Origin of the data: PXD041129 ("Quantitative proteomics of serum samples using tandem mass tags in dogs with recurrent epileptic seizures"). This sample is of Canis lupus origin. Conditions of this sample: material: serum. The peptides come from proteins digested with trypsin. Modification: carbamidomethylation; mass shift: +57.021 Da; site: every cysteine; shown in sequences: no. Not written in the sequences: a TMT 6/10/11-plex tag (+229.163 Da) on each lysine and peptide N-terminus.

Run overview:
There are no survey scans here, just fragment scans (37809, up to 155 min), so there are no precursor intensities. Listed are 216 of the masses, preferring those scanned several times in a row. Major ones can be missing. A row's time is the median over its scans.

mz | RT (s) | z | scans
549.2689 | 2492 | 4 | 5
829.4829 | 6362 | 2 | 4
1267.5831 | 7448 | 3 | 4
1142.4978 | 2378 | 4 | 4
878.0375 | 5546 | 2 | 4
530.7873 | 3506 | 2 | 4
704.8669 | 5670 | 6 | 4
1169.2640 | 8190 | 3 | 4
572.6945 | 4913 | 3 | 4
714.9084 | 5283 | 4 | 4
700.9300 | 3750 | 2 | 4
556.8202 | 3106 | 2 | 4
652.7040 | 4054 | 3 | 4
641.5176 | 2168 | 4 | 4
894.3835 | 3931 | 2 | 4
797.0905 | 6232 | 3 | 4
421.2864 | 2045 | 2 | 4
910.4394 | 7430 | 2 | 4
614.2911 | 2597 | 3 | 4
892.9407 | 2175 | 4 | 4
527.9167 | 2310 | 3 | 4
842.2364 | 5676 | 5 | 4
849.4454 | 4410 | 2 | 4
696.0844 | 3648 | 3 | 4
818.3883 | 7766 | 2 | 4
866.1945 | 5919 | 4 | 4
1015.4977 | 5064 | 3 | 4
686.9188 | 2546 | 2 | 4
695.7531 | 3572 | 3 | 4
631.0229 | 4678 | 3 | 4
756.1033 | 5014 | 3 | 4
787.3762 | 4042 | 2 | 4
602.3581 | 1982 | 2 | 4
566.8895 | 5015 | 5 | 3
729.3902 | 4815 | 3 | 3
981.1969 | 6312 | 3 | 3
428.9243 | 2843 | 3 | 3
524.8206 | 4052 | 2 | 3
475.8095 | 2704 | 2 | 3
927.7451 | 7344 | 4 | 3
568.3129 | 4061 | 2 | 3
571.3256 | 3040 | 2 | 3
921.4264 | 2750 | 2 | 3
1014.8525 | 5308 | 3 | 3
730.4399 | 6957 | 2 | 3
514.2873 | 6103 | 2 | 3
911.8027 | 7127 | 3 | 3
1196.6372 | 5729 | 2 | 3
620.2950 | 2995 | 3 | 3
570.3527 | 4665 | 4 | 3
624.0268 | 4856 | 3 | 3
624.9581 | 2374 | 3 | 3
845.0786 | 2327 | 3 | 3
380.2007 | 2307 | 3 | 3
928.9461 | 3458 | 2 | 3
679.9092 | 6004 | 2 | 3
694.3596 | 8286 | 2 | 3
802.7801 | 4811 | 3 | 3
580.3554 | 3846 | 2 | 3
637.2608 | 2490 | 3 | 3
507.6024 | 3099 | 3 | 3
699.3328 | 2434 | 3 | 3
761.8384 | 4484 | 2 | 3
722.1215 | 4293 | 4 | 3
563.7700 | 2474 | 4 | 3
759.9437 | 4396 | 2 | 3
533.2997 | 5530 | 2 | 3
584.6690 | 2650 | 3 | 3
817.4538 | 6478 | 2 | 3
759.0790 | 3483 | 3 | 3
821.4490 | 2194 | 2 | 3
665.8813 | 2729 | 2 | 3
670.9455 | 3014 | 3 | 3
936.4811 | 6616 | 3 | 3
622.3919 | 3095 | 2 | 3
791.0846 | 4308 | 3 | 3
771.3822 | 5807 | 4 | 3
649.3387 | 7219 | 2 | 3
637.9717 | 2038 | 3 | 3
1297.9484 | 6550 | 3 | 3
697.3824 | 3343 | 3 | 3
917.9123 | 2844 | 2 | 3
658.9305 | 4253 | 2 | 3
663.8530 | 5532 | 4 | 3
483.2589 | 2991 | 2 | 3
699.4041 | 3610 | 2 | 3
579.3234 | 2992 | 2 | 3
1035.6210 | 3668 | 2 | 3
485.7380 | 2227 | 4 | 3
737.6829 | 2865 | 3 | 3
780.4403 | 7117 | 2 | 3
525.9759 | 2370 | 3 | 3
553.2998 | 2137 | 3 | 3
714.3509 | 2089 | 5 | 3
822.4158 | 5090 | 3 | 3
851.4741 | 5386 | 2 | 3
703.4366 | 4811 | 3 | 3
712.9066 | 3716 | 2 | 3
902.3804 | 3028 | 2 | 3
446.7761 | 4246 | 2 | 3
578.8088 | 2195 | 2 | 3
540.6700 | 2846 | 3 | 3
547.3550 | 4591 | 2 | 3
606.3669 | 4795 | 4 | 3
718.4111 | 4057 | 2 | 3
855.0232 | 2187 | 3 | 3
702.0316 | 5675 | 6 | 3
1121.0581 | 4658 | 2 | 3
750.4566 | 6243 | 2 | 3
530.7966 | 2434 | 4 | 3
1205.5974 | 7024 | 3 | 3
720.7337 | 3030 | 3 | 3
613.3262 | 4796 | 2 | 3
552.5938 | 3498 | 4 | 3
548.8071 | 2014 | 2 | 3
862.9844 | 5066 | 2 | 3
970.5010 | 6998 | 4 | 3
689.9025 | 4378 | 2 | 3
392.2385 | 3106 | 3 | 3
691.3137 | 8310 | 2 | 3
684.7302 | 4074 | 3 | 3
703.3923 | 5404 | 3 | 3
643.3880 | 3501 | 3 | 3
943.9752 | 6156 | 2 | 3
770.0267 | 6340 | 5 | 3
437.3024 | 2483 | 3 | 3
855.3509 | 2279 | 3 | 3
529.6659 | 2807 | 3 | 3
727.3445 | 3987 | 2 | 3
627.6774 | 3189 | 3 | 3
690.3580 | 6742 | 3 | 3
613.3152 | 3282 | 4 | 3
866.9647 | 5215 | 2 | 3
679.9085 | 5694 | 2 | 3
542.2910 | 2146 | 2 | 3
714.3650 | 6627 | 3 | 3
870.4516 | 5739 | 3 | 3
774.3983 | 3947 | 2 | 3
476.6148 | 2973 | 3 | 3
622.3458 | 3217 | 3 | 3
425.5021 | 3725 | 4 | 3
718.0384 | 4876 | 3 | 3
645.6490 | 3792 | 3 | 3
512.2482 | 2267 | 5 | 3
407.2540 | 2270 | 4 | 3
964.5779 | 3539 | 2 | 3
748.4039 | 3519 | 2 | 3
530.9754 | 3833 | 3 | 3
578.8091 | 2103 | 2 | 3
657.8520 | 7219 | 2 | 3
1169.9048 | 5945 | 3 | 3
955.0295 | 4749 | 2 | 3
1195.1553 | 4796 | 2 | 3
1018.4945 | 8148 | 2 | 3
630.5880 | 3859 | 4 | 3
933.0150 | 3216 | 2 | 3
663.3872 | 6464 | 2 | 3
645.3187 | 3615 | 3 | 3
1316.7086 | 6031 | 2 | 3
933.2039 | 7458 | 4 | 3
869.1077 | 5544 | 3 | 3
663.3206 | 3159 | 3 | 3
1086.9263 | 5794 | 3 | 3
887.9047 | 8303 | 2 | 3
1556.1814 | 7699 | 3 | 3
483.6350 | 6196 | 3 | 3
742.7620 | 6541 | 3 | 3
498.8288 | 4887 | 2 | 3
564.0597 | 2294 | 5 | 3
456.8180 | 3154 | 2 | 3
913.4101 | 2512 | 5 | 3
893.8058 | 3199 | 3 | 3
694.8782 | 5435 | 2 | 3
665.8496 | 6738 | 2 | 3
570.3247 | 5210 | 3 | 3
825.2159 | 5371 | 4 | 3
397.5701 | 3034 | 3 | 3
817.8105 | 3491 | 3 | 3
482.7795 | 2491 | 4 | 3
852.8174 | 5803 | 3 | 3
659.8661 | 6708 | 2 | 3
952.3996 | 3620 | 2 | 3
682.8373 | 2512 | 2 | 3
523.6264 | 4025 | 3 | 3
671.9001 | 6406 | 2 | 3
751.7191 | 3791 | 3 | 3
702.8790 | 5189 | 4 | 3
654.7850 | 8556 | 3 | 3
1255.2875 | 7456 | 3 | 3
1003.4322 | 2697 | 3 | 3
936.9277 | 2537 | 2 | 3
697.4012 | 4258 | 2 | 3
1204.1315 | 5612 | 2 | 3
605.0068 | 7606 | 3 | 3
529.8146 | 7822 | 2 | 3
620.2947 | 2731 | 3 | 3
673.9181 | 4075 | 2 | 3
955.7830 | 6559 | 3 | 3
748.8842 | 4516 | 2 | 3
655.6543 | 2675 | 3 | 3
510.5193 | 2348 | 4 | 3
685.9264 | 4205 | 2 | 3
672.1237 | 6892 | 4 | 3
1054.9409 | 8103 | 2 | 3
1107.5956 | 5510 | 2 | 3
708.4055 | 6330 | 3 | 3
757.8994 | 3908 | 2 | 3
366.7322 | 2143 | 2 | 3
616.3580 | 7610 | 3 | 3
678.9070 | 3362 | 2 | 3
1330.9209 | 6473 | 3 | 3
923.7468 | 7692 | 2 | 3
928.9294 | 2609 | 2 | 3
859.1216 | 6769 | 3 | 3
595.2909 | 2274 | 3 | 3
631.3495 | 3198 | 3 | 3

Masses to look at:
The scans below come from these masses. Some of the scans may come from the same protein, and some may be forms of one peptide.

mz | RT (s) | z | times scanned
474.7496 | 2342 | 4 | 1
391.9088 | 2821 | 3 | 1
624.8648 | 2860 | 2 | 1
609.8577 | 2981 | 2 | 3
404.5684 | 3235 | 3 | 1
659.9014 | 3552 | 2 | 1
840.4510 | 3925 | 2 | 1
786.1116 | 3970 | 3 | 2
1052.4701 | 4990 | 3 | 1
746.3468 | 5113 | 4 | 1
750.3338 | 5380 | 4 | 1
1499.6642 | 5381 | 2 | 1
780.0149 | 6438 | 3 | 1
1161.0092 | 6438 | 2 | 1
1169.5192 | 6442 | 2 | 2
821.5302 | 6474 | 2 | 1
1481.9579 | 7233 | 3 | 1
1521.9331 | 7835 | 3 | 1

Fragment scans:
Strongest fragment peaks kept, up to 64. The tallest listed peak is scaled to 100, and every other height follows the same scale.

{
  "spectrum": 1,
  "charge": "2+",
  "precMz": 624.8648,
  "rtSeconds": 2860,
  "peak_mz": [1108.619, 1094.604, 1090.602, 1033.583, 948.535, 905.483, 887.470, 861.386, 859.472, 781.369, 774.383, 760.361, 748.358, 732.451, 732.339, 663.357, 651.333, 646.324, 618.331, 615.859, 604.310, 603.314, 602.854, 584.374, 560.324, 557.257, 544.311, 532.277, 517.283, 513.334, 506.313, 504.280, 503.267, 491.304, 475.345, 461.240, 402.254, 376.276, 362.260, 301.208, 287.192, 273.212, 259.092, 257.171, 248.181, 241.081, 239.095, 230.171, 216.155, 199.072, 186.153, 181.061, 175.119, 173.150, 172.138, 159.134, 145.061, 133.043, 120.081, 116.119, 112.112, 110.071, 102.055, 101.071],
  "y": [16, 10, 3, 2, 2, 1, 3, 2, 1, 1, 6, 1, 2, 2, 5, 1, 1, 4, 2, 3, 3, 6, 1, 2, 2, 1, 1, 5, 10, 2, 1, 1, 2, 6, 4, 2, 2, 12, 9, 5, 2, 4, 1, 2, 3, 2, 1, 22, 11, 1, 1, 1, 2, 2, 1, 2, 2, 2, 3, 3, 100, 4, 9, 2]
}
Leading candidate: SAEENLK - tentative
Source protein: Nesprin-1 (SYNE1, A0A8C0SWQ7), if the peptide is right
Assignments: 376.276 -> y1 +K | 732.451 -> y4 +ENL | 517.283 -> b3 +SAE | 646.324 -> b4 +E | 760.361 -> b5 +N | 618.331 -> a4 | 615.859 -> p-H2O++ | 102.055 -> E immonium | 230.171 -> tag ion

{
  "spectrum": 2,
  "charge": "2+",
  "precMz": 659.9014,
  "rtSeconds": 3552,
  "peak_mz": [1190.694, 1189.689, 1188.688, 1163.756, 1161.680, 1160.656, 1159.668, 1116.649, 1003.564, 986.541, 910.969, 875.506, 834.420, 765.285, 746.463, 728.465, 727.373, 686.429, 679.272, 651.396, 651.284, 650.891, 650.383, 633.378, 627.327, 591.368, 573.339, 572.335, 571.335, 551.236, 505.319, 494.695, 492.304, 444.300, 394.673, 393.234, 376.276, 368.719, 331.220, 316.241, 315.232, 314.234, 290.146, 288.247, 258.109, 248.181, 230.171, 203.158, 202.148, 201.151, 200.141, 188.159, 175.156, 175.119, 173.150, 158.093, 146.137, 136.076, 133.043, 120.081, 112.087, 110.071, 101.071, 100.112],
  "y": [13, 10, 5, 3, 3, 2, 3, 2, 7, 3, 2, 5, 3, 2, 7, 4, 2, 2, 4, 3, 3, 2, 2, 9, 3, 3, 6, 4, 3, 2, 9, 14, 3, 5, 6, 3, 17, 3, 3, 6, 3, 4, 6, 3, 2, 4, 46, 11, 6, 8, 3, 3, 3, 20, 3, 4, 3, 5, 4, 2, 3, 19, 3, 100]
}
Leading candidate: LTELQEK - tentative; alternatively LTEIQEK - tentative
The I/L forms fit the peaks equally well.
Source protein: Nesprin-1 (SYNE1, A0A8C0SWQ7)
Assignments for the first candidate: 376.276 -> y1 +K | 505.319 -> y2 +E | 633.378 -> y3 +Q | 746.463 -> y4 +L | 875.506 -> y5 +E | 444.300 -> b2 +LT | 686.429 -> b4 +EL | 651.396 -> p-NH3++ | 101.071 -> Q immonium | 230.171 -> tag ion

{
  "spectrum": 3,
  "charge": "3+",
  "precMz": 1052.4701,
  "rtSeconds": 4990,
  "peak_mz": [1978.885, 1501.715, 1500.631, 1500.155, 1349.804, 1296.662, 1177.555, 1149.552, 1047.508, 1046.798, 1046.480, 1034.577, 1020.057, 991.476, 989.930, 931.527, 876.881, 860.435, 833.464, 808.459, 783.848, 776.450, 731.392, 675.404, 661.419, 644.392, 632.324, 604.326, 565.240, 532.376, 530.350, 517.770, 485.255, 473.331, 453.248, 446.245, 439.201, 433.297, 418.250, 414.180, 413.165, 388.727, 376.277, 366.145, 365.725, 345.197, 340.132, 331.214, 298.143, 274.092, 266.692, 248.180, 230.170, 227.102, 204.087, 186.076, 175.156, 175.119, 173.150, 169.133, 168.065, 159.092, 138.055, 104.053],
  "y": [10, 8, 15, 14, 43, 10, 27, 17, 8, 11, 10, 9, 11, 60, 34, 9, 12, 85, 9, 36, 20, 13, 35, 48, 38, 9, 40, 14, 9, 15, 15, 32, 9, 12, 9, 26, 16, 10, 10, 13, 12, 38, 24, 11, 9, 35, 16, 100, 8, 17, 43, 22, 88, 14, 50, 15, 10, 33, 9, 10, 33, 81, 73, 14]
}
Leading candidate: DTWVEMWPEADECQDEEN(deam)EKR - firm
Source protein: Complement C3 (C3, A0A8C0NYP3)
Assignments: 175.119 -> y1 +R | 532.376 -> y2 +K | 266.692 -> y2++ | 661.419 -> y3 +E | 331.214 -> y3++ | 776.450 -> y4 +N(deam) | 388.727 -> y4++ | 453.248 -> y5++ +E | 517.770 -> y6++ +E | 1149.552 -> y7 +D | 783.848 -> y10++ +ECQ | 876.881 -> y12++ +AD | 989.930 -> y14++ +PE | 345.197 -> b1 +D | 446.245 -> b2 +T | 632.324 -> b3 +W | 731.392 -> b4 +V | 860.435 -> b5 +E | 991.476 -> b6 +M | 1177.555 -> b7 +W | 644.392 -> y3-NH3 | 418.250 -> a2 | 604.326 -> a3 | 1046.798 -> p-NH3+++ | 227.102 -> PE internal | 413.165 -> PEAD internal | 104.053 -> M immonium | 159.092 -> W immonium | 230.170 -> tag ion

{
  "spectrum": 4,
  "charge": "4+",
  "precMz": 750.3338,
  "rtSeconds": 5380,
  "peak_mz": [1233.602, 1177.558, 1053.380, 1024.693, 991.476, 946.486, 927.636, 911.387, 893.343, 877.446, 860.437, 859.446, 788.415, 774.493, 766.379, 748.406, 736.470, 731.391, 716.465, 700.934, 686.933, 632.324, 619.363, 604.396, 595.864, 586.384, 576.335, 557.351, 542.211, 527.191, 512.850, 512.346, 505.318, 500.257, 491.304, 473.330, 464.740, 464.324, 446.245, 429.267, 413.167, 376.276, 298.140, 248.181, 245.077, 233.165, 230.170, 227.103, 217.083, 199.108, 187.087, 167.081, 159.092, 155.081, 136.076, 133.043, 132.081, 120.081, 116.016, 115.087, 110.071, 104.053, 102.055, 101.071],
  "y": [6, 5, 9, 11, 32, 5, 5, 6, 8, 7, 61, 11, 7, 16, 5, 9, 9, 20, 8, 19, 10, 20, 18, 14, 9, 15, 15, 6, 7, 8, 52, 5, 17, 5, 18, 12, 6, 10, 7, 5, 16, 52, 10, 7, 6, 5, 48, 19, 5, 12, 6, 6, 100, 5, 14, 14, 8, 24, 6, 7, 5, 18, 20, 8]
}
Against scan 3, the neutral mass is about 157.08 Da lighter. Shared peaks include scan 3's b2, b3, b4, b5, b6 and b7. Shifted by that mass, divided by the ion's charge: scan 3's y4 to 619.363 (y3 here), y14++ to 911.387 (y13++ here).
Leading candidate: DTWVEMWPEADECQDEENEK - firm
Source protein: Complement C3 (C3, A0A8C0NYP3)
Assignments: 376.276 -> y1 +K | 505.318 -> y2 +E | 619.363 -> y3 +N | 748.406 -> y4 +E | 877.446 -> y5 +E | 911.387 -> y13++ | 446.245 -> b2 +DT | 632.324 -> b3 +W | 731.391 -> b4 +V | 860.437 -> b5 +E | 991.476 -> b6 +M | 1177.558 -> b7 +W | 199.108 -> PE-CO internal | 217.083 -> DE-CO internal | 227.103 -> PE internal | 245.077 -> DE internal | 298.140 -> PEA internal | 413.167 -> PEAD internal | 542.211 -> PEADE internal | 101.071 -> Q immonium | 102.055 -> E immonium | 104.053 -> M immonium | 133.043 -> C(cam) immonium | 159.092 -> W immonium | 230.170 -> tag ion
Likely also present: AQFPDASATDLQGLIDK [z=3] - 429.267 -> b2 | 491.304 -> y2 | 576.335 -> b3 | 774.493 -> y5 | 788.415 -> b5 | 859.446 -> b6 | 946.486 -> b7 | 1233.602 -> b10

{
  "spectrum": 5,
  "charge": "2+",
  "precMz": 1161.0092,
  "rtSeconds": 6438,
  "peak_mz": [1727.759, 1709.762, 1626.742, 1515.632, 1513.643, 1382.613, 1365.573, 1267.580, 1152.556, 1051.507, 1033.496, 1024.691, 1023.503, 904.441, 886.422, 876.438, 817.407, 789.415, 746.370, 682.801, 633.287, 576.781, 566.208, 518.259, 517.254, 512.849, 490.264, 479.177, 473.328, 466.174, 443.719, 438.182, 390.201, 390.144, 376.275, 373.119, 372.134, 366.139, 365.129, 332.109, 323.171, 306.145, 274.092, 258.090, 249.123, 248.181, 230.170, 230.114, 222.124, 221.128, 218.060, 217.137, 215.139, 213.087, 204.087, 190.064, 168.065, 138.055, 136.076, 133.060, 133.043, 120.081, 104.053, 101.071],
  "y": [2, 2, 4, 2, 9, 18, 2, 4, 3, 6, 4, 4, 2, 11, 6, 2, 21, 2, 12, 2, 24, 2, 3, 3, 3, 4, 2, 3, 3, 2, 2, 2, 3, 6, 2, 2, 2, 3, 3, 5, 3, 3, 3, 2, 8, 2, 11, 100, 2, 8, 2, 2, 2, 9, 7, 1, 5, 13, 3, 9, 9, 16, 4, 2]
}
Leading candidate: CQDLASFTDDMITFGCPN - firm
Source protein: Complement C3 (C3, A0A8C0NYP3)
Assignments: 133.060 -> y1 +N | 230.114 -> y2 +P | 390.144 -> y3 +C | 390.201 -> b1 +C | 518.259 -> b2 +Q | 633.287 -> b3 +D | 746.370 -> b4 +L | 817.407 -> b5 +A | 904.441 -> b6 +S | 1051.507 -> b7 +F | 1152.556 -> b8 +T | 1267.580 -> b9 +D | 1382.613 -> b10 +D | 1513.643 -> b11 +M | 1626.742 -> b12 +I | 213.087 -> y2-NH3 | 372.134 -> y3-H2O | 373.119 -> y3-NH3 | 886.422 -> b6-H2O | 1033.496 -> b7-H2O | 1365.573 -> b10-NH3 | 1709.762 -> b13-H2O | 490.264 -> a2 | 789.415 -> a5 | 190.064 -> GC-CO internal | 215.139 -> IT internal | 218.060 -> GC internal | 221.128 -> FT-CO internal | 249.123 -> FT internal | 258.090 -> CP internal | 306.145 -> ASF internal | 332.109 -> TDD internal | 365.129 -> FGC internal | 466.174 -> TFGC internal | 479.177 -> FTDD internal | 101.071 -> Q immonium | 104.053 -> M immonium | 120.081 -> F immonium | 133.043 -> C(cam) immonium | 230.170 -> tag ion

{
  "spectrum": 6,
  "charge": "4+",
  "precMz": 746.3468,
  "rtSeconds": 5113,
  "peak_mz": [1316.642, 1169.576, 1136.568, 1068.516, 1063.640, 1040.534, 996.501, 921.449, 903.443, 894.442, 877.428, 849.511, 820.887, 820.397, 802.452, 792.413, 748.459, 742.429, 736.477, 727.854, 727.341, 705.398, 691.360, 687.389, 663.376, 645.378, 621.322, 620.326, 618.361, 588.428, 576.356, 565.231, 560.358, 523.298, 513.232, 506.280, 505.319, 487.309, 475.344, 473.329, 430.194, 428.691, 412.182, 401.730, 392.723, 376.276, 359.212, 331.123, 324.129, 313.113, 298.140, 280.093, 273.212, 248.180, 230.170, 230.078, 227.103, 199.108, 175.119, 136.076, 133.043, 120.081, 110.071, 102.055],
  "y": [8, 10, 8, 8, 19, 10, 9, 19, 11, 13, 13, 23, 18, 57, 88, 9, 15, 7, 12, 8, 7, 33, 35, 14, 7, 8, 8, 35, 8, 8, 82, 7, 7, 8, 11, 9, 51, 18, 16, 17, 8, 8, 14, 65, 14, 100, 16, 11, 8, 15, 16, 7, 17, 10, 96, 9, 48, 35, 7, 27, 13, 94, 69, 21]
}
Leading candidate: unidentified

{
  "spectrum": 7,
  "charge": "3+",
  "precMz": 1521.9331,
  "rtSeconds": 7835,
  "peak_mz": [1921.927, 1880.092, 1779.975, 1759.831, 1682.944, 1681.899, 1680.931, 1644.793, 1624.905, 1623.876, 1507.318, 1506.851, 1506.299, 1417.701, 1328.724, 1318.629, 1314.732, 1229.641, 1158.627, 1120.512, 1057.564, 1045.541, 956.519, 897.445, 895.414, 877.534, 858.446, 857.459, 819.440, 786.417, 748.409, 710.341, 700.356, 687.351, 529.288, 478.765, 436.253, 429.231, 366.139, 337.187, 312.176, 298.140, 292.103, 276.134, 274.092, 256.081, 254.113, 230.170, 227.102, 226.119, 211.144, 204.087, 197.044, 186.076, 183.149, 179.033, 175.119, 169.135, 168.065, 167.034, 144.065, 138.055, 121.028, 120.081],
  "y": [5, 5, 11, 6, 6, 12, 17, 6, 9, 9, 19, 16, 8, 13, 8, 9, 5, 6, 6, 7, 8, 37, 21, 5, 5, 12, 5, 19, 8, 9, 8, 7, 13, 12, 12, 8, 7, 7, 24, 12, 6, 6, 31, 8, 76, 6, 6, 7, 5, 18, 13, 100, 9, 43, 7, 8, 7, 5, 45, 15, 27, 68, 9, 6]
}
Leading candidate: not identified

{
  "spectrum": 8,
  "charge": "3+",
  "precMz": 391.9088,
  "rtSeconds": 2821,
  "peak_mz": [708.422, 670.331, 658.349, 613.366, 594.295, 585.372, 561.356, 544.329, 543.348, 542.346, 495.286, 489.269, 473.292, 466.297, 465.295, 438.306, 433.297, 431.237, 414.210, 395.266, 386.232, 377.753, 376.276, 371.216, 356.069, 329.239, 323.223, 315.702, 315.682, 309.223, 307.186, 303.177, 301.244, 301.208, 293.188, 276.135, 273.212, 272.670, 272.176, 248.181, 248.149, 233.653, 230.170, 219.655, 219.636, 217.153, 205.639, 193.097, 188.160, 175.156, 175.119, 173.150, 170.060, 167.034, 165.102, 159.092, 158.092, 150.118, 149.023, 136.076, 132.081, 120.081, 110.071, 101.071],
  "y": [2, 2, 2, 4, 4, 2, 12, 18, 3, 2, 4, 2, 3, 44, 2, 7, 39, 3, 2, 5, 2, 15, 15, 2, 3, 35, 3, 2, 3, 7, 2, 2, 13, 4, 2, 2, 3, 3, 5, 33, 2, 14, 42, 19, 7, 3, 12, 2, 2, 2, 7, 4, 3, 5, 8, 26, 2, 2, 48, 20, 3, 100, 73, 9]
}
Leading candidate: no confident match

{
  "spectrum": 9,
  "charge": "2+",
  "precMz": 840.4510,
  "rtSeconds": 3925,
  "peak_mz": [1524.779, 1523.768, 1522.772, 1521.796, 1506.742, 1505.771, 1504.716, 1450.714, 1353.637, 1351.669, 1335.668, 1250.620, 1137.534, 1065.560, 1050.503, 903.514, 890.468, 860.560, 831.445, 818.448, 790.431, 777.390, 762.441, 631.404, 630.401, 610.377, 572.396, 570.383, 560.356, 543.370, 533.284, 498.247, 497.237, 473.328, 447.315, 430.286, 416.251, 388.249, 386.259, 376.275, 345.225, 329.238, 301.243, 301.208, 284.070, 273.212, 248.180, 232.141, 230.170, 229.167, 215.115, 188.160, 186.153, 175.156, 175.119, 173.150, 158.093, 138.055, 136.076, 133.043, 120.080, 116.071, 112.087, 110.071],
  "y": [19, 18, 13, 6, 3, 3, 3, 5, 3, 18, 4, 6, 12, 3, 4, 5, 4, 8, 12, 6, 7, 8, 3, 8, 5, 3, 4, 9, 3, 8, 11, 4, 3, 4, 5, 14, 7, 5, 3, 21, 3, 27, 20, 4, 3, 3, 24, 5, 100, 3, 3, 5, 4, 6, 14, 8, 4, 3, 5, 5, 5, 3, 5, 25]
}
Leading candidate: VTISCLGSSSNIGR - fair
Assignments: 175.119 -> y1 +R | 232.141 -> y2 +G | 345.225 -> y3 +I | 777.390 -> y8 | 890.468 -> y9 +L | 1050.503 -> y10 +C | 1137.534 -> y11 +S | 1250.620 -> y12 +I | 1351.669 -> y13 +T | 329.238 -> b1 +V | 430.286 -> b2 +T | 543.370 -> b3 +I | 630.401 -> b4 +S | 790.431 -> b5 +C | 903.514 -> b6 +L | 1335.668 -> b11 | 1505.771 -> b13 +IG | 158.093 -> y1-NH3 | 215.115 -> y2-NH3 | 301.243 -> a1 | 762.441 -> a5 | 831.445 -> p-H2O++ | 112.087 -> R-NH3 immonium | 133.043 -> C(cam) immonium | 230.170 -> tag ion

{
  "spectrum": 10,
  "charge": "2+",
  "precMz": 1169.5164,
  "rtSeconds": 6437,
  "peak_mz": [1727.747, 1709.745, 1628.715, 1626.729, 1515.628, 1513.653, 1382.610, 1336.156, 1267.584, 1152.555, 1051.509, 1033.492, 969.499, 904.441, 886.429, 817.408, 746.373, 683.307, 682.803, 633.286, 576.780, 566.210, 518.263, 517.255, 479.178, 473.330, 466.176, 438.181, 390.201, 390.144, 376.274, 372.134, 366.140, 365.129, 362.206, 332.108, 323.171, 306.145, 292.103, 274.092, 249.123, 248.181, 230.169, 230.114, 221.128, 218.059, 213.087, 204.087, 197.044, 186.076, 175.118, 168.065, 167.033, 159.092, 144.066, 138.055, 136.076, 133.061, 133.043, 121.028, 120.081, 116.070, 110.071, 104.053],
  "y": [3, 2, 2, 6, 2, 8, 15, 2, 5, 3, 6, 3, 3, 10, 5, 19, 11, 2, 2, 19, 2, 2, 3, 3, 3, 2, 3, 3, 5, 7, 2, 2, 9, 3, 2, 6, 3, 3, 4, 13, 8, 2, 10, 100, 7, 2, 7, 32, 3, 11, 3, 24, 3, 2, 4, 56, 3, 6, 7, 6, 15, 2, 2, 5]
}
Leading candidate: CQDLASFTDDM(ox)ITFGCPN via the M+1 peak - good
Source protein: Complement C3 (C3, A0A8C0NYP3)
Assignments: 133.061 -> y1 +N | 230.114 -> y2 +P | 390.144 -> y3 +C | 390.201 -> b1 +C | 518.263 -> b2 +Q | 633.286 -> b3 +D | 746.373 -> b4 +L | 817.408 -> b5 +A | 904.441 -> b6 +S | 1051.509 -> b7 +F | 1152.555 -> b8 +T | 1267.584 -> b9 +D | 1382.610 -> b10 +D | 213.087 -> y2-NH3 | 372.134 -> y3-H2O | 886.429 -> b6-H2O | 1033.492 -> b7-H2O | 362.206 -> a1 | 218.059 -> GC internal | 221.128 -> FT-CO internal | 249.123 -> FT internal | 306.145 -> ASF internal | 332.108 -> TDD internal | 365.129 -> FGC internal | 466.176 -> TFGC internal | 479.178 -> FTDD internal | 104.053 -> M immonium | 120.081 -> F immonium | 133.043 -> C(cam) immonium | 230.169 -> tag ion

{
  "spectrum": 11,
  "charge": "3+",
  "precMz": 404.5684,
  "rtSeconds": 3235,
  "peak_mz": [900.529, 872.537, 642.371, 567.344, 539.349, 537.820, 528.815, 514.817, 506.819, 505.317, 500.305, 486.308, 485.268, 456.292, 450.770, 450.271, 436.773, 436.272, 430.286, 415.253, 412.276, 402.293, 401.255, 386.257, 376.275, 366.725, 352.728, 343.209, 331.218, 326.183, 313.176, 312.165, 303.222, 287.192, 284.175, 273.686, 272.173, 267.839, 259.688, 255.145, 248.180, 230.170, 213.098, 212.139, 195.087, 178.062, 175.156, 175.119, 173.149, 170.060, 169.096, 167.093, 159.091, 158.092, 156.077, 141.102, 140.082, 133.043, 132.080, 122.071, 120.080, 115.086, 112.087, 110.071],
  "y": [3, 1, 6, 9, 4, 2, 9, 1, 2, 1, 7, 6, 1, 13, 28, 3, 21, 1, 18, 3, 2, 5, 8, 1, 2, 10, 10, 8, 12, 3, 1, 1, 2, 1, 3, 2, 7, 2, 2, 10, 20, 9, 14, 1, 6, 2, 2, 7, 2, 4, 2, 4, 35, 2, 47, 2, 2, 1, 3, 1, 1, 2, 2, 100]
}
Leading candidate: no peptide assigned

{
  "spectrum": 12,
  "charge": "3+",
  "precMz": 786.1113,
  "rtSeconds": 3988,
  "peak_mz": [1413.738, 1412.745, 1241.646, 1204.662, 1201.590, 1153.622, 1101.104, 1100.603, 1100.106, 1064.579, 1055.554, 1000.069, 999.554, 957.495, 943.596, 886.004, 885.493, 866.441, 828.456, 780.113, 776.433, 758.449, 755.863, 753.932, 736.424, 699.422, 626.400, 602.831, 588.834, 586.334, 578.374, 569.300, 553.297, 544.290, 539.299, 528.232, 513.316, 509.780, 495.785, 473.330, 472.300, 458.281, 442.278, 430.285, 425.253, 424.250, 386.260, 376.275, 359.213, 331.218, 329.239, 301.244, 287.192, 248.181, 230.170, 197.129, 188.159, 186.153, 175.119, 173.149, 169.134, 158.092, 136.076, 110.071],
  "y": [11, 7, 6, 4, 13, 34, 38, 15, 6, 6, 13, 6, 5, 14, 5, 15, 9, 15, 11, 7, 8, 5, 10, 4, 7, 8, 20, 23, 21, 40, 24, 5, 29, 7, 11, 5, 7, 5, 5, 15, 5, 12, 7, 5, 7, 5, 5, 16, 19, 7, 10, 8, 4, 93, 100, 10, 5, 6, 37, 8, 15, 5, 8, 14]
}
Leading candidate: EVQLGESGGDLVKPGGSLR - fair
Assignments: 175.119 -> y1 +R | 943.596 -> y7 | 472.300 -> y7++ | 578.374 -> y9++ +LV | 736.424 -> y13++ | 999.554 -> y18++ | 359.213 -> b1 +E | 458.281 -> b2 +V | 586.334 -> b3 +Q | 699.422 -> b4 +L | 885.493 -> b6 +GE | 1201.590 -> b10 | 1413.738 -> b12 +LV | 886.004 -> b13++ +K | 158.092 -> y1-NH3 | 569.300 -> y6-NH3 | 513.316 -> y8-NH3++ | 331.218 -> a1 | 430.285 -> a2 | 780.113 -> p-H2O+++ | 230.170 -> tag ion

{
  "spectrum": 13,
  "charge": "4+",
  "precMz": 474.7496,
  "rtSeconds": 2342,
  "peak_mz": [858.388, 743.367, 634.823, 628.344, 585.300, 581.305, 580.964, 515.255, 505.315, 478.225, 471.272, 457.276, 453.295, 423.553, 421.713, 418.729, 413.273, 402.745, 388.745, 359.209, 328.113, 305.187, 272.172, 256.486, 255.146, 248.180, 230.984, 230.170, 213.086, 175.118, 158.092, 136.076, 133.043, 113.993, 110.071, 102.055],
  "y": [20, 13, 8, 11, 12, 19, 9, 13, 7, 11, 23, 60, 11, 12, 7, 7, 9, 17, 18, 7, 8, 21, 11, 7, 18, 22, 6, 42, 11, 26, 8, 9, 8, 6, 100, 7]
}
Leading candidate: KGCHPDDIENPR - firm
Source protein: Integrin beta (ITGB1, A0A8C0N387)
Assignments: 175.118 -> y1 +R | 272.172 -> y2 +P | 515.255 -> y4 +EN | 628.344 -> y5 +I | 743.367 -> y6 +D | 858.388 -> y7 +D | 478.225 -> y8++ +P | 402.745 -> b3++ +KGC | 471.272 -> b4++ +H | 634.823 -> b7++ +PDD | 423.553 -> b7+++ | 158.092 -> y1-NH3 | 255.146 -> y2-NH3 | 213.086 -> PD internal | 328.113 -> PDD internal | 102.055 -> E immonium | 110.071 -> H immonium | 133.043 -> C(cam) immonium | 230.170 -> tag ion

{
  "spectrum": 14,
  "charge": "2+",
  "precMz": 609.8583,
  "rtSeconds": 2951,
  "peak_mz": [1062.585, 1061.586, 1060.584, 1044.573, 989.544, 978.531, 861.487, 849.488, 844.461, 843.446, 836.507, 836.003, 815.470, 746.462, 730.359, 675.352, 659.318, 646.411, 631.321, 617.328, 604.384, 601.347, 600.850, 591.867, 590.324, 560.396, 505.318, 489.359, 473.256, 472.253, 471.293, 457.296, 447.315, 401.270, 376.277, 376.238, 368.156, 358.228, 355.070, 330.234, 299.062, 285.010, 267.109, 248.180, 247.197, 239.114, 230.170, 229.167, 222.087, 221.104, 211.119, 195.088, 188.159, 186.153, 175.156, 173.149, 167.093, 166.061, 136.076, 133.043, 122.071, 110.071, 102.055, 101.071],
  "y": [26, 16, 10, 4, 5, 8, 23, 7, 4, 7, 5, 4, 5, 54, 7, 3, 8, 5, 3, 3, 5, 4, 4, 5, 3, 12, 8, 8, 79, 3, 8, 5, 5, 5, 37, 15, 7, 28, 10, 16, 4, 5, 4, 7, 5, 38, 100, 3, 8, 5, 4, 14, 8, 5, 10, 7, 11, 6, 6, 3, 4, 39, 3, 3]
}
Leading candidate: not identified

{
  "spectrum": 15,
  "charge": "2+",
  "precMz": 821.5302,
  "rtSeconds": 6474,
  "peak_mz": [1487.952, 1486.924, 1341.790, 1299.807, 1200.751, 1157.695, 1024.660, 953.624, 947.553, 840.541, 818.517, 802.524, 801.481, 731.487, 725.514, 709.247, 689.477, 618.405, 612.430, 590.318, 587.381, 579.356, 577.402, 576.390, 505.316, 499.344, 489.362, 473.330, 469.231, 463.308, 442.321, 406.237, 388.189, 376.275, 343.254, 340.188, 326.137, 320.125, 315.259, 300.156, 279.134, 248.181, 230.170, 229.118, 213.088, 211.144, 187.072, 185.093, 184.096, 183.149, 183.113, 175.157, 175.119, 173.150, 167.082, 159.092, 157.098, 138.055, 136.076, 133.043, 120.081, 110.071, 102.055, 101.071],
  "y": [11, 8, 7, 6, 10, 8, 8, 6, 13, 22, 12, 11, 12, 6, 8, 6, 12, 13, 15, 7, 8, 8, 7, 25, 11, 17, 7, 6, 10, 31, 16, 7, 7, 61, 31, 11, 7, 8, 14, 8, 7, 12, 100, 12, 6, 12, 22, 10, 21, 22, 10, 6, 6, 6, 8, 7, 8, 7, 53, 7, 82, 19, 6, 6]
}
Leading candidate: LVGLLDLALEK - firm
Source protein: Alpha-amylase (LOC119879923, J9PAL7)
Assignments: 376.275 -> y1 +K | 505.316 -> y2 +E | 618.405 -> y3 +L | 802.524 -> y5 +LA | 1200.751 -> y9 | 1299.807 -> y10 +V | 343.254 -> b1 +L | 442.321 -> b2 +V | 499.344 -> b3 +G | 612.430 -> b4 +L | 725.514 -> b5 +L | 840.541 -> b6 +D | 953.624 -> b7 +L | 1024.660 -> b8 +A | 315.259 -> a1 | 300.156 -> DLA internal | 102.055 -> E immonium | 230.170 -> tag ion

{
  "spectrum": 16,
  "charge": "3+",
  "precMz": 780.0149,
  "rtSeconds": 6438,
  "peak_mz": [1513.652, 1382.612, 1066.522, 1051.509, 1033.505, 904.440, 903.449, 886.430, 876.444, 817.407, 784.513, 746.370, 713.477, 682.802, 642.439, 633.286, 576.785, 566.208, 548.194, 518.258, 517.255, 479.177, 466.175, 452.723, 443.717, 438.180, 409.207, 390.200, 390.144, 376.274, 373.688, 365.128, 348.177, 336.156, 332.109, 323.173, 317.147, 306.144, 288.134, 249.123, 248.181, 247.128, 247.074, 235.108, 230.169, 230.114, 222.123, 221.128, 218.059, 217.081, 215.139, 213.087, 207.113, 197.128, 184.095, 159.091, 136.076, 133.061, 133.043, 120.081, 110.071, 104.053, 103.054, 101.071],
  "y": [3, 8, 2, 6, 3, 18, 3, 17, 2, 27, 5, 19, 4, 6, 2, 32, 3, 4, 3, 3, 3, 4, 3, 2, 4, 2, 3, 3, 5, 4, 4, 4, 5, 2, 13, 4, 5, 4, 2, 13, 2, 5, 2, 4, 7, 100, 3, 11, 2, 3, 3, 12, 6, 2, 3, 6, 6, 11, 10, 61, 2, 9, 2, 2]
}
Leading candidate: CQDLASFTDDM(ox)ITFGCPN via the M+1 peak - good
Source protein: Complement C3 (C3, A0A8C0NYP3)
Assignments: 133.061 -> y1 +N | 230.114 -> y2 +P | 390.144 -> y3 +C | 390.200 -> b1 +C | 518.258 -> b2 +Q | 633.286 -> b3 +D | 746.370 -> b4 +L | 817.407 -> b5 +A | 904.440 -> b6 +S | 1051.509 -> b7 +F | 1382.612 -> b10 +TDD | 213.087 -> y2-NH3 | 886.430 -> b6-H2O | 1033.505 -> b7-H2O | 876.444 -> a6 | 197.128 -> IT-H2O internal | 207.113 -> SF-CO internal | 215.139 -> IT internal | 217.081 -> TD internal | 218.059 -> GC internal | 221.128 -> FT-CO internal | 235.108 -> SF internal | 249.123 -> FT internal | 288.134 -> ASF-H2O internal | 306.144 -> ASF internal | 332.109 -> TDD internal | 336.156 -> SFT internal | 365.128 -> FGC internal | 466.175 -> TFGC internal | 479.177 -> FTDD internal | 101.071 -> Q immonium | 104.053 -> M immonium | 120.081 -> F immonium | 133.043 -> C(cam) immonium | 230.169 -> tag ion

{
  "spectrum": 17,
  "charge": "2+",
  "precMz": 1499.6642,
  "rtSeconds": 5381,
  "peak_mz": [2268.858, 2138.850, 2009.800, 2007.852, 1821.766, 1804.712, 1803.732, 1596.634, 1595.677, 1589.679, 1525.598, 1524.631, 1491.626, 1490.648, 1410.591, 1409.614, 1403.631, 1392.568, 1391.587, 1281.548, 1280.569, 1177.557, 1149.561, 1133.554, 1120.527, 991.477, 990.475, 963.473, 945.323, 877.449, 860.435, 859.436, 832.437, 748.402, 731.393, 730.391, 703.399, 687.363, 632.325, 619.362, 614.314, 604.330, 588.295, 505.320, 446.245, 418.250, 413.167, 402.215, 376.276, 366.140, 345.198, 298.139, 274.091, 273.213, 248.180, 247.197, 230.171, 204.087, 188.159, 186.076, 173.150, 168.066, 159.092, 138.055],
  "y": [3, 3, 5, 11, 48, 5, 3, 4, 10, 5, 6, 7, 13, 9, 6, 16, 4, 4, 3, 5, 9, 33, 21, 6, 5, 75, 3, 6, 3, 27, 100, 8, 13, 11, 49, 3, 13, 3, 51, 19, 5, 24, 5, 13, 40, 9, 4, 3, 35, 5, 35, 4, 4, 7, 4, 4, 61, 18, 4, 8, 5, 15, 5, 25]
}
The same neutral mass as scan 4, in a different charge state and at about the same time. Shared peaks include that scan's b5, b6, b7, y1, y2, y3, y4 and y5.
Leading candidate: DTWVEMWPEADECQDEENEK - firm
Source protein: Complement C3 (C3, A0A8C0NYP3)
Assignments: 376.276 -> y1 +K | 505.320 -> y2 +E | 619.362 -> y3 +N | 748.402 -> y4 +E | 877.449 -> y5 +E | 1120.527 -> y7 +QD | 1280.569 -> y8 +C | 1409.614 -> y9 +E | 1524.631 -> y10 +D | 1595.677 -> y11 +A | 1821.766 -> y13 +PE | 2007.852 -> y14 +W | 345.198 -> b1 +D | 446.245 -> b2 +T | 632.325 -> b3 +W | 731.393 -> b4 +V | 860.435 -> b5 +E | 991.477 -> b6 +M | 1177.557 -> b7 +W | 730.391 -> y4-H2O | 859.436 -> y5-H2O | 1391.587 -> y9-H2O | 1392.568 -> y9-NH3 | 614.314 -> b3-H2O | 418.250 -> a2 | 604.330 -> a3 | 703.399 -> a4 | 832.437 -> a5 | 1149.561 -> a7 | 1490.648 -> p-H2O++ | 298.139 -> PEA internal | 413.167 -> PEAD internal | 159.092 -> W immonium | 230.171 -> tag ion

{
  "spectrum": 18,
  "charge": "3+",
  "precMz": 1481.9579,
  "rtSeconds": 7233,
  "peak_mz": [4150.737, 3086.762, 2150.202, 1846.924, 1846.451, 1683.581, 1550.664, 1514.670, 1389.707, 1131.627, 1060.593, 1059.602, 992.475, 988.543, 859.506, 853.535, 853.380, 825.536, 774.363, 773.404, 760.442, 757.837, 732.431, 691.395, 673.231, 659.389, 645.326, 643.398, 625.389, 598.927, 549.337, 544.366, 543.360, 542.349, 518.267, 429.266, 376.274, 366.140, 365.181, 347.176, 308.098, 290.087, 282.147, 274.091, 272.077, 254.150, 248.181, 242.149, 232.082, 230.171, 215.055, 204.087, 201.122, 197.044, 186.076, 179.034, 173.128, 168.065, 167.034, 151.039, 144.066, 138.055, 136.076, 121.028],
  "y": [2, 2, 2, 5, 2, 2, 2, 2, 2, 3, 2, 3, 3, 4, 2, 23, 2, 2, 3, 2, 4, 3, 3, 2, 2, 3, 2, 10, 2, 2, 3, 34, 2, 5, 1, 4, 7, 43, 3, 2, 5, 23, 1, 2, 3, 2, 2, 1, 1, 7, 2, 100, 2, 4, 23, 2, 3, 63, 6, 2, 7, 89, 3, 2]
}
Leading candidate: not identified

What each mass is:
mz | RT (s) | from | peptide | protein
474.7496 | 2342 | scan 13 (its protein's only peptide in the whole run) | KGCHPDDIENPR | ITGB1 (rests on one peptide)
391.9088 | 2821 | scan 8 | unlabelled | -
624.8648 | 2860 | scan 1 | SAEENLK (only a guess) | SYNE1, if the peptide is right
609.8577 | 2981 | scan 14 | unlabelled | -
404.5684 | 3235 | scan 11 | unlabelled | -
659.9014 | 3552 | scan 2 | LTELQEK (I or L uncertain) | SYNE1
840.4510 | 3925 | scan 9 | VTISCLGSSSNIGR (uncertain) | -
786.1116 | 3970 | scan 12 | EVQLGESGGDLVKPGGSLR (uncertain) | -
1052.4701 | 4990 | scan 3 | DTWVEMWPEADECQDEEN(deam)EKR | Complement C3 (A0A8C0NYP3)
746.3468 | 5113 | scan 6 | unlabelled | -
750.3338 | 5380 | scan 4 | DTWVEMWPEADECQDEENEK | Complement C3 (A0A8C0NYP3)
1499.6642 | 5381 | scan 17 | DTWVEMWPEADECQDEENEK | Complement C3 (A0A8C0NYP3)
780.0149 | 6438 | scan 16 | CQDLASFTDDM(ox)ITFGCPN via the M+1 peak | Complement C3 (A0A8C0NYP3)
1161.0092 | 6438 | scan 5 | CQDLASFTDDMITFGCPN | Complement C3 (A0A8C0NYP3)
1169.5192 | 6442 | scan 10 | CQDLASFTDDM(ox)ITFGCPN via the M+1 peak | Complement C3 (A0A8C0NYP3)
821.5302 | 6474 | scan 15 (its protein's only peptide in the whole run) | LVGLLDLALEK | Alpha-amylase (J9PAL7) (rests on one peptide)
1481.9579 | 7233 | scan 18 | unlabelled | -
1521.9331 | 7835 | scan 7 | unlabelled | -

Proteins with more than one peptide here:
- Scans 3, 4, 5, 10, 16 and 17: 3 peptides of Complement C3 (C3, A0A8C0NYP3). These scans cover residues 1675-1713 of its 1713 residues.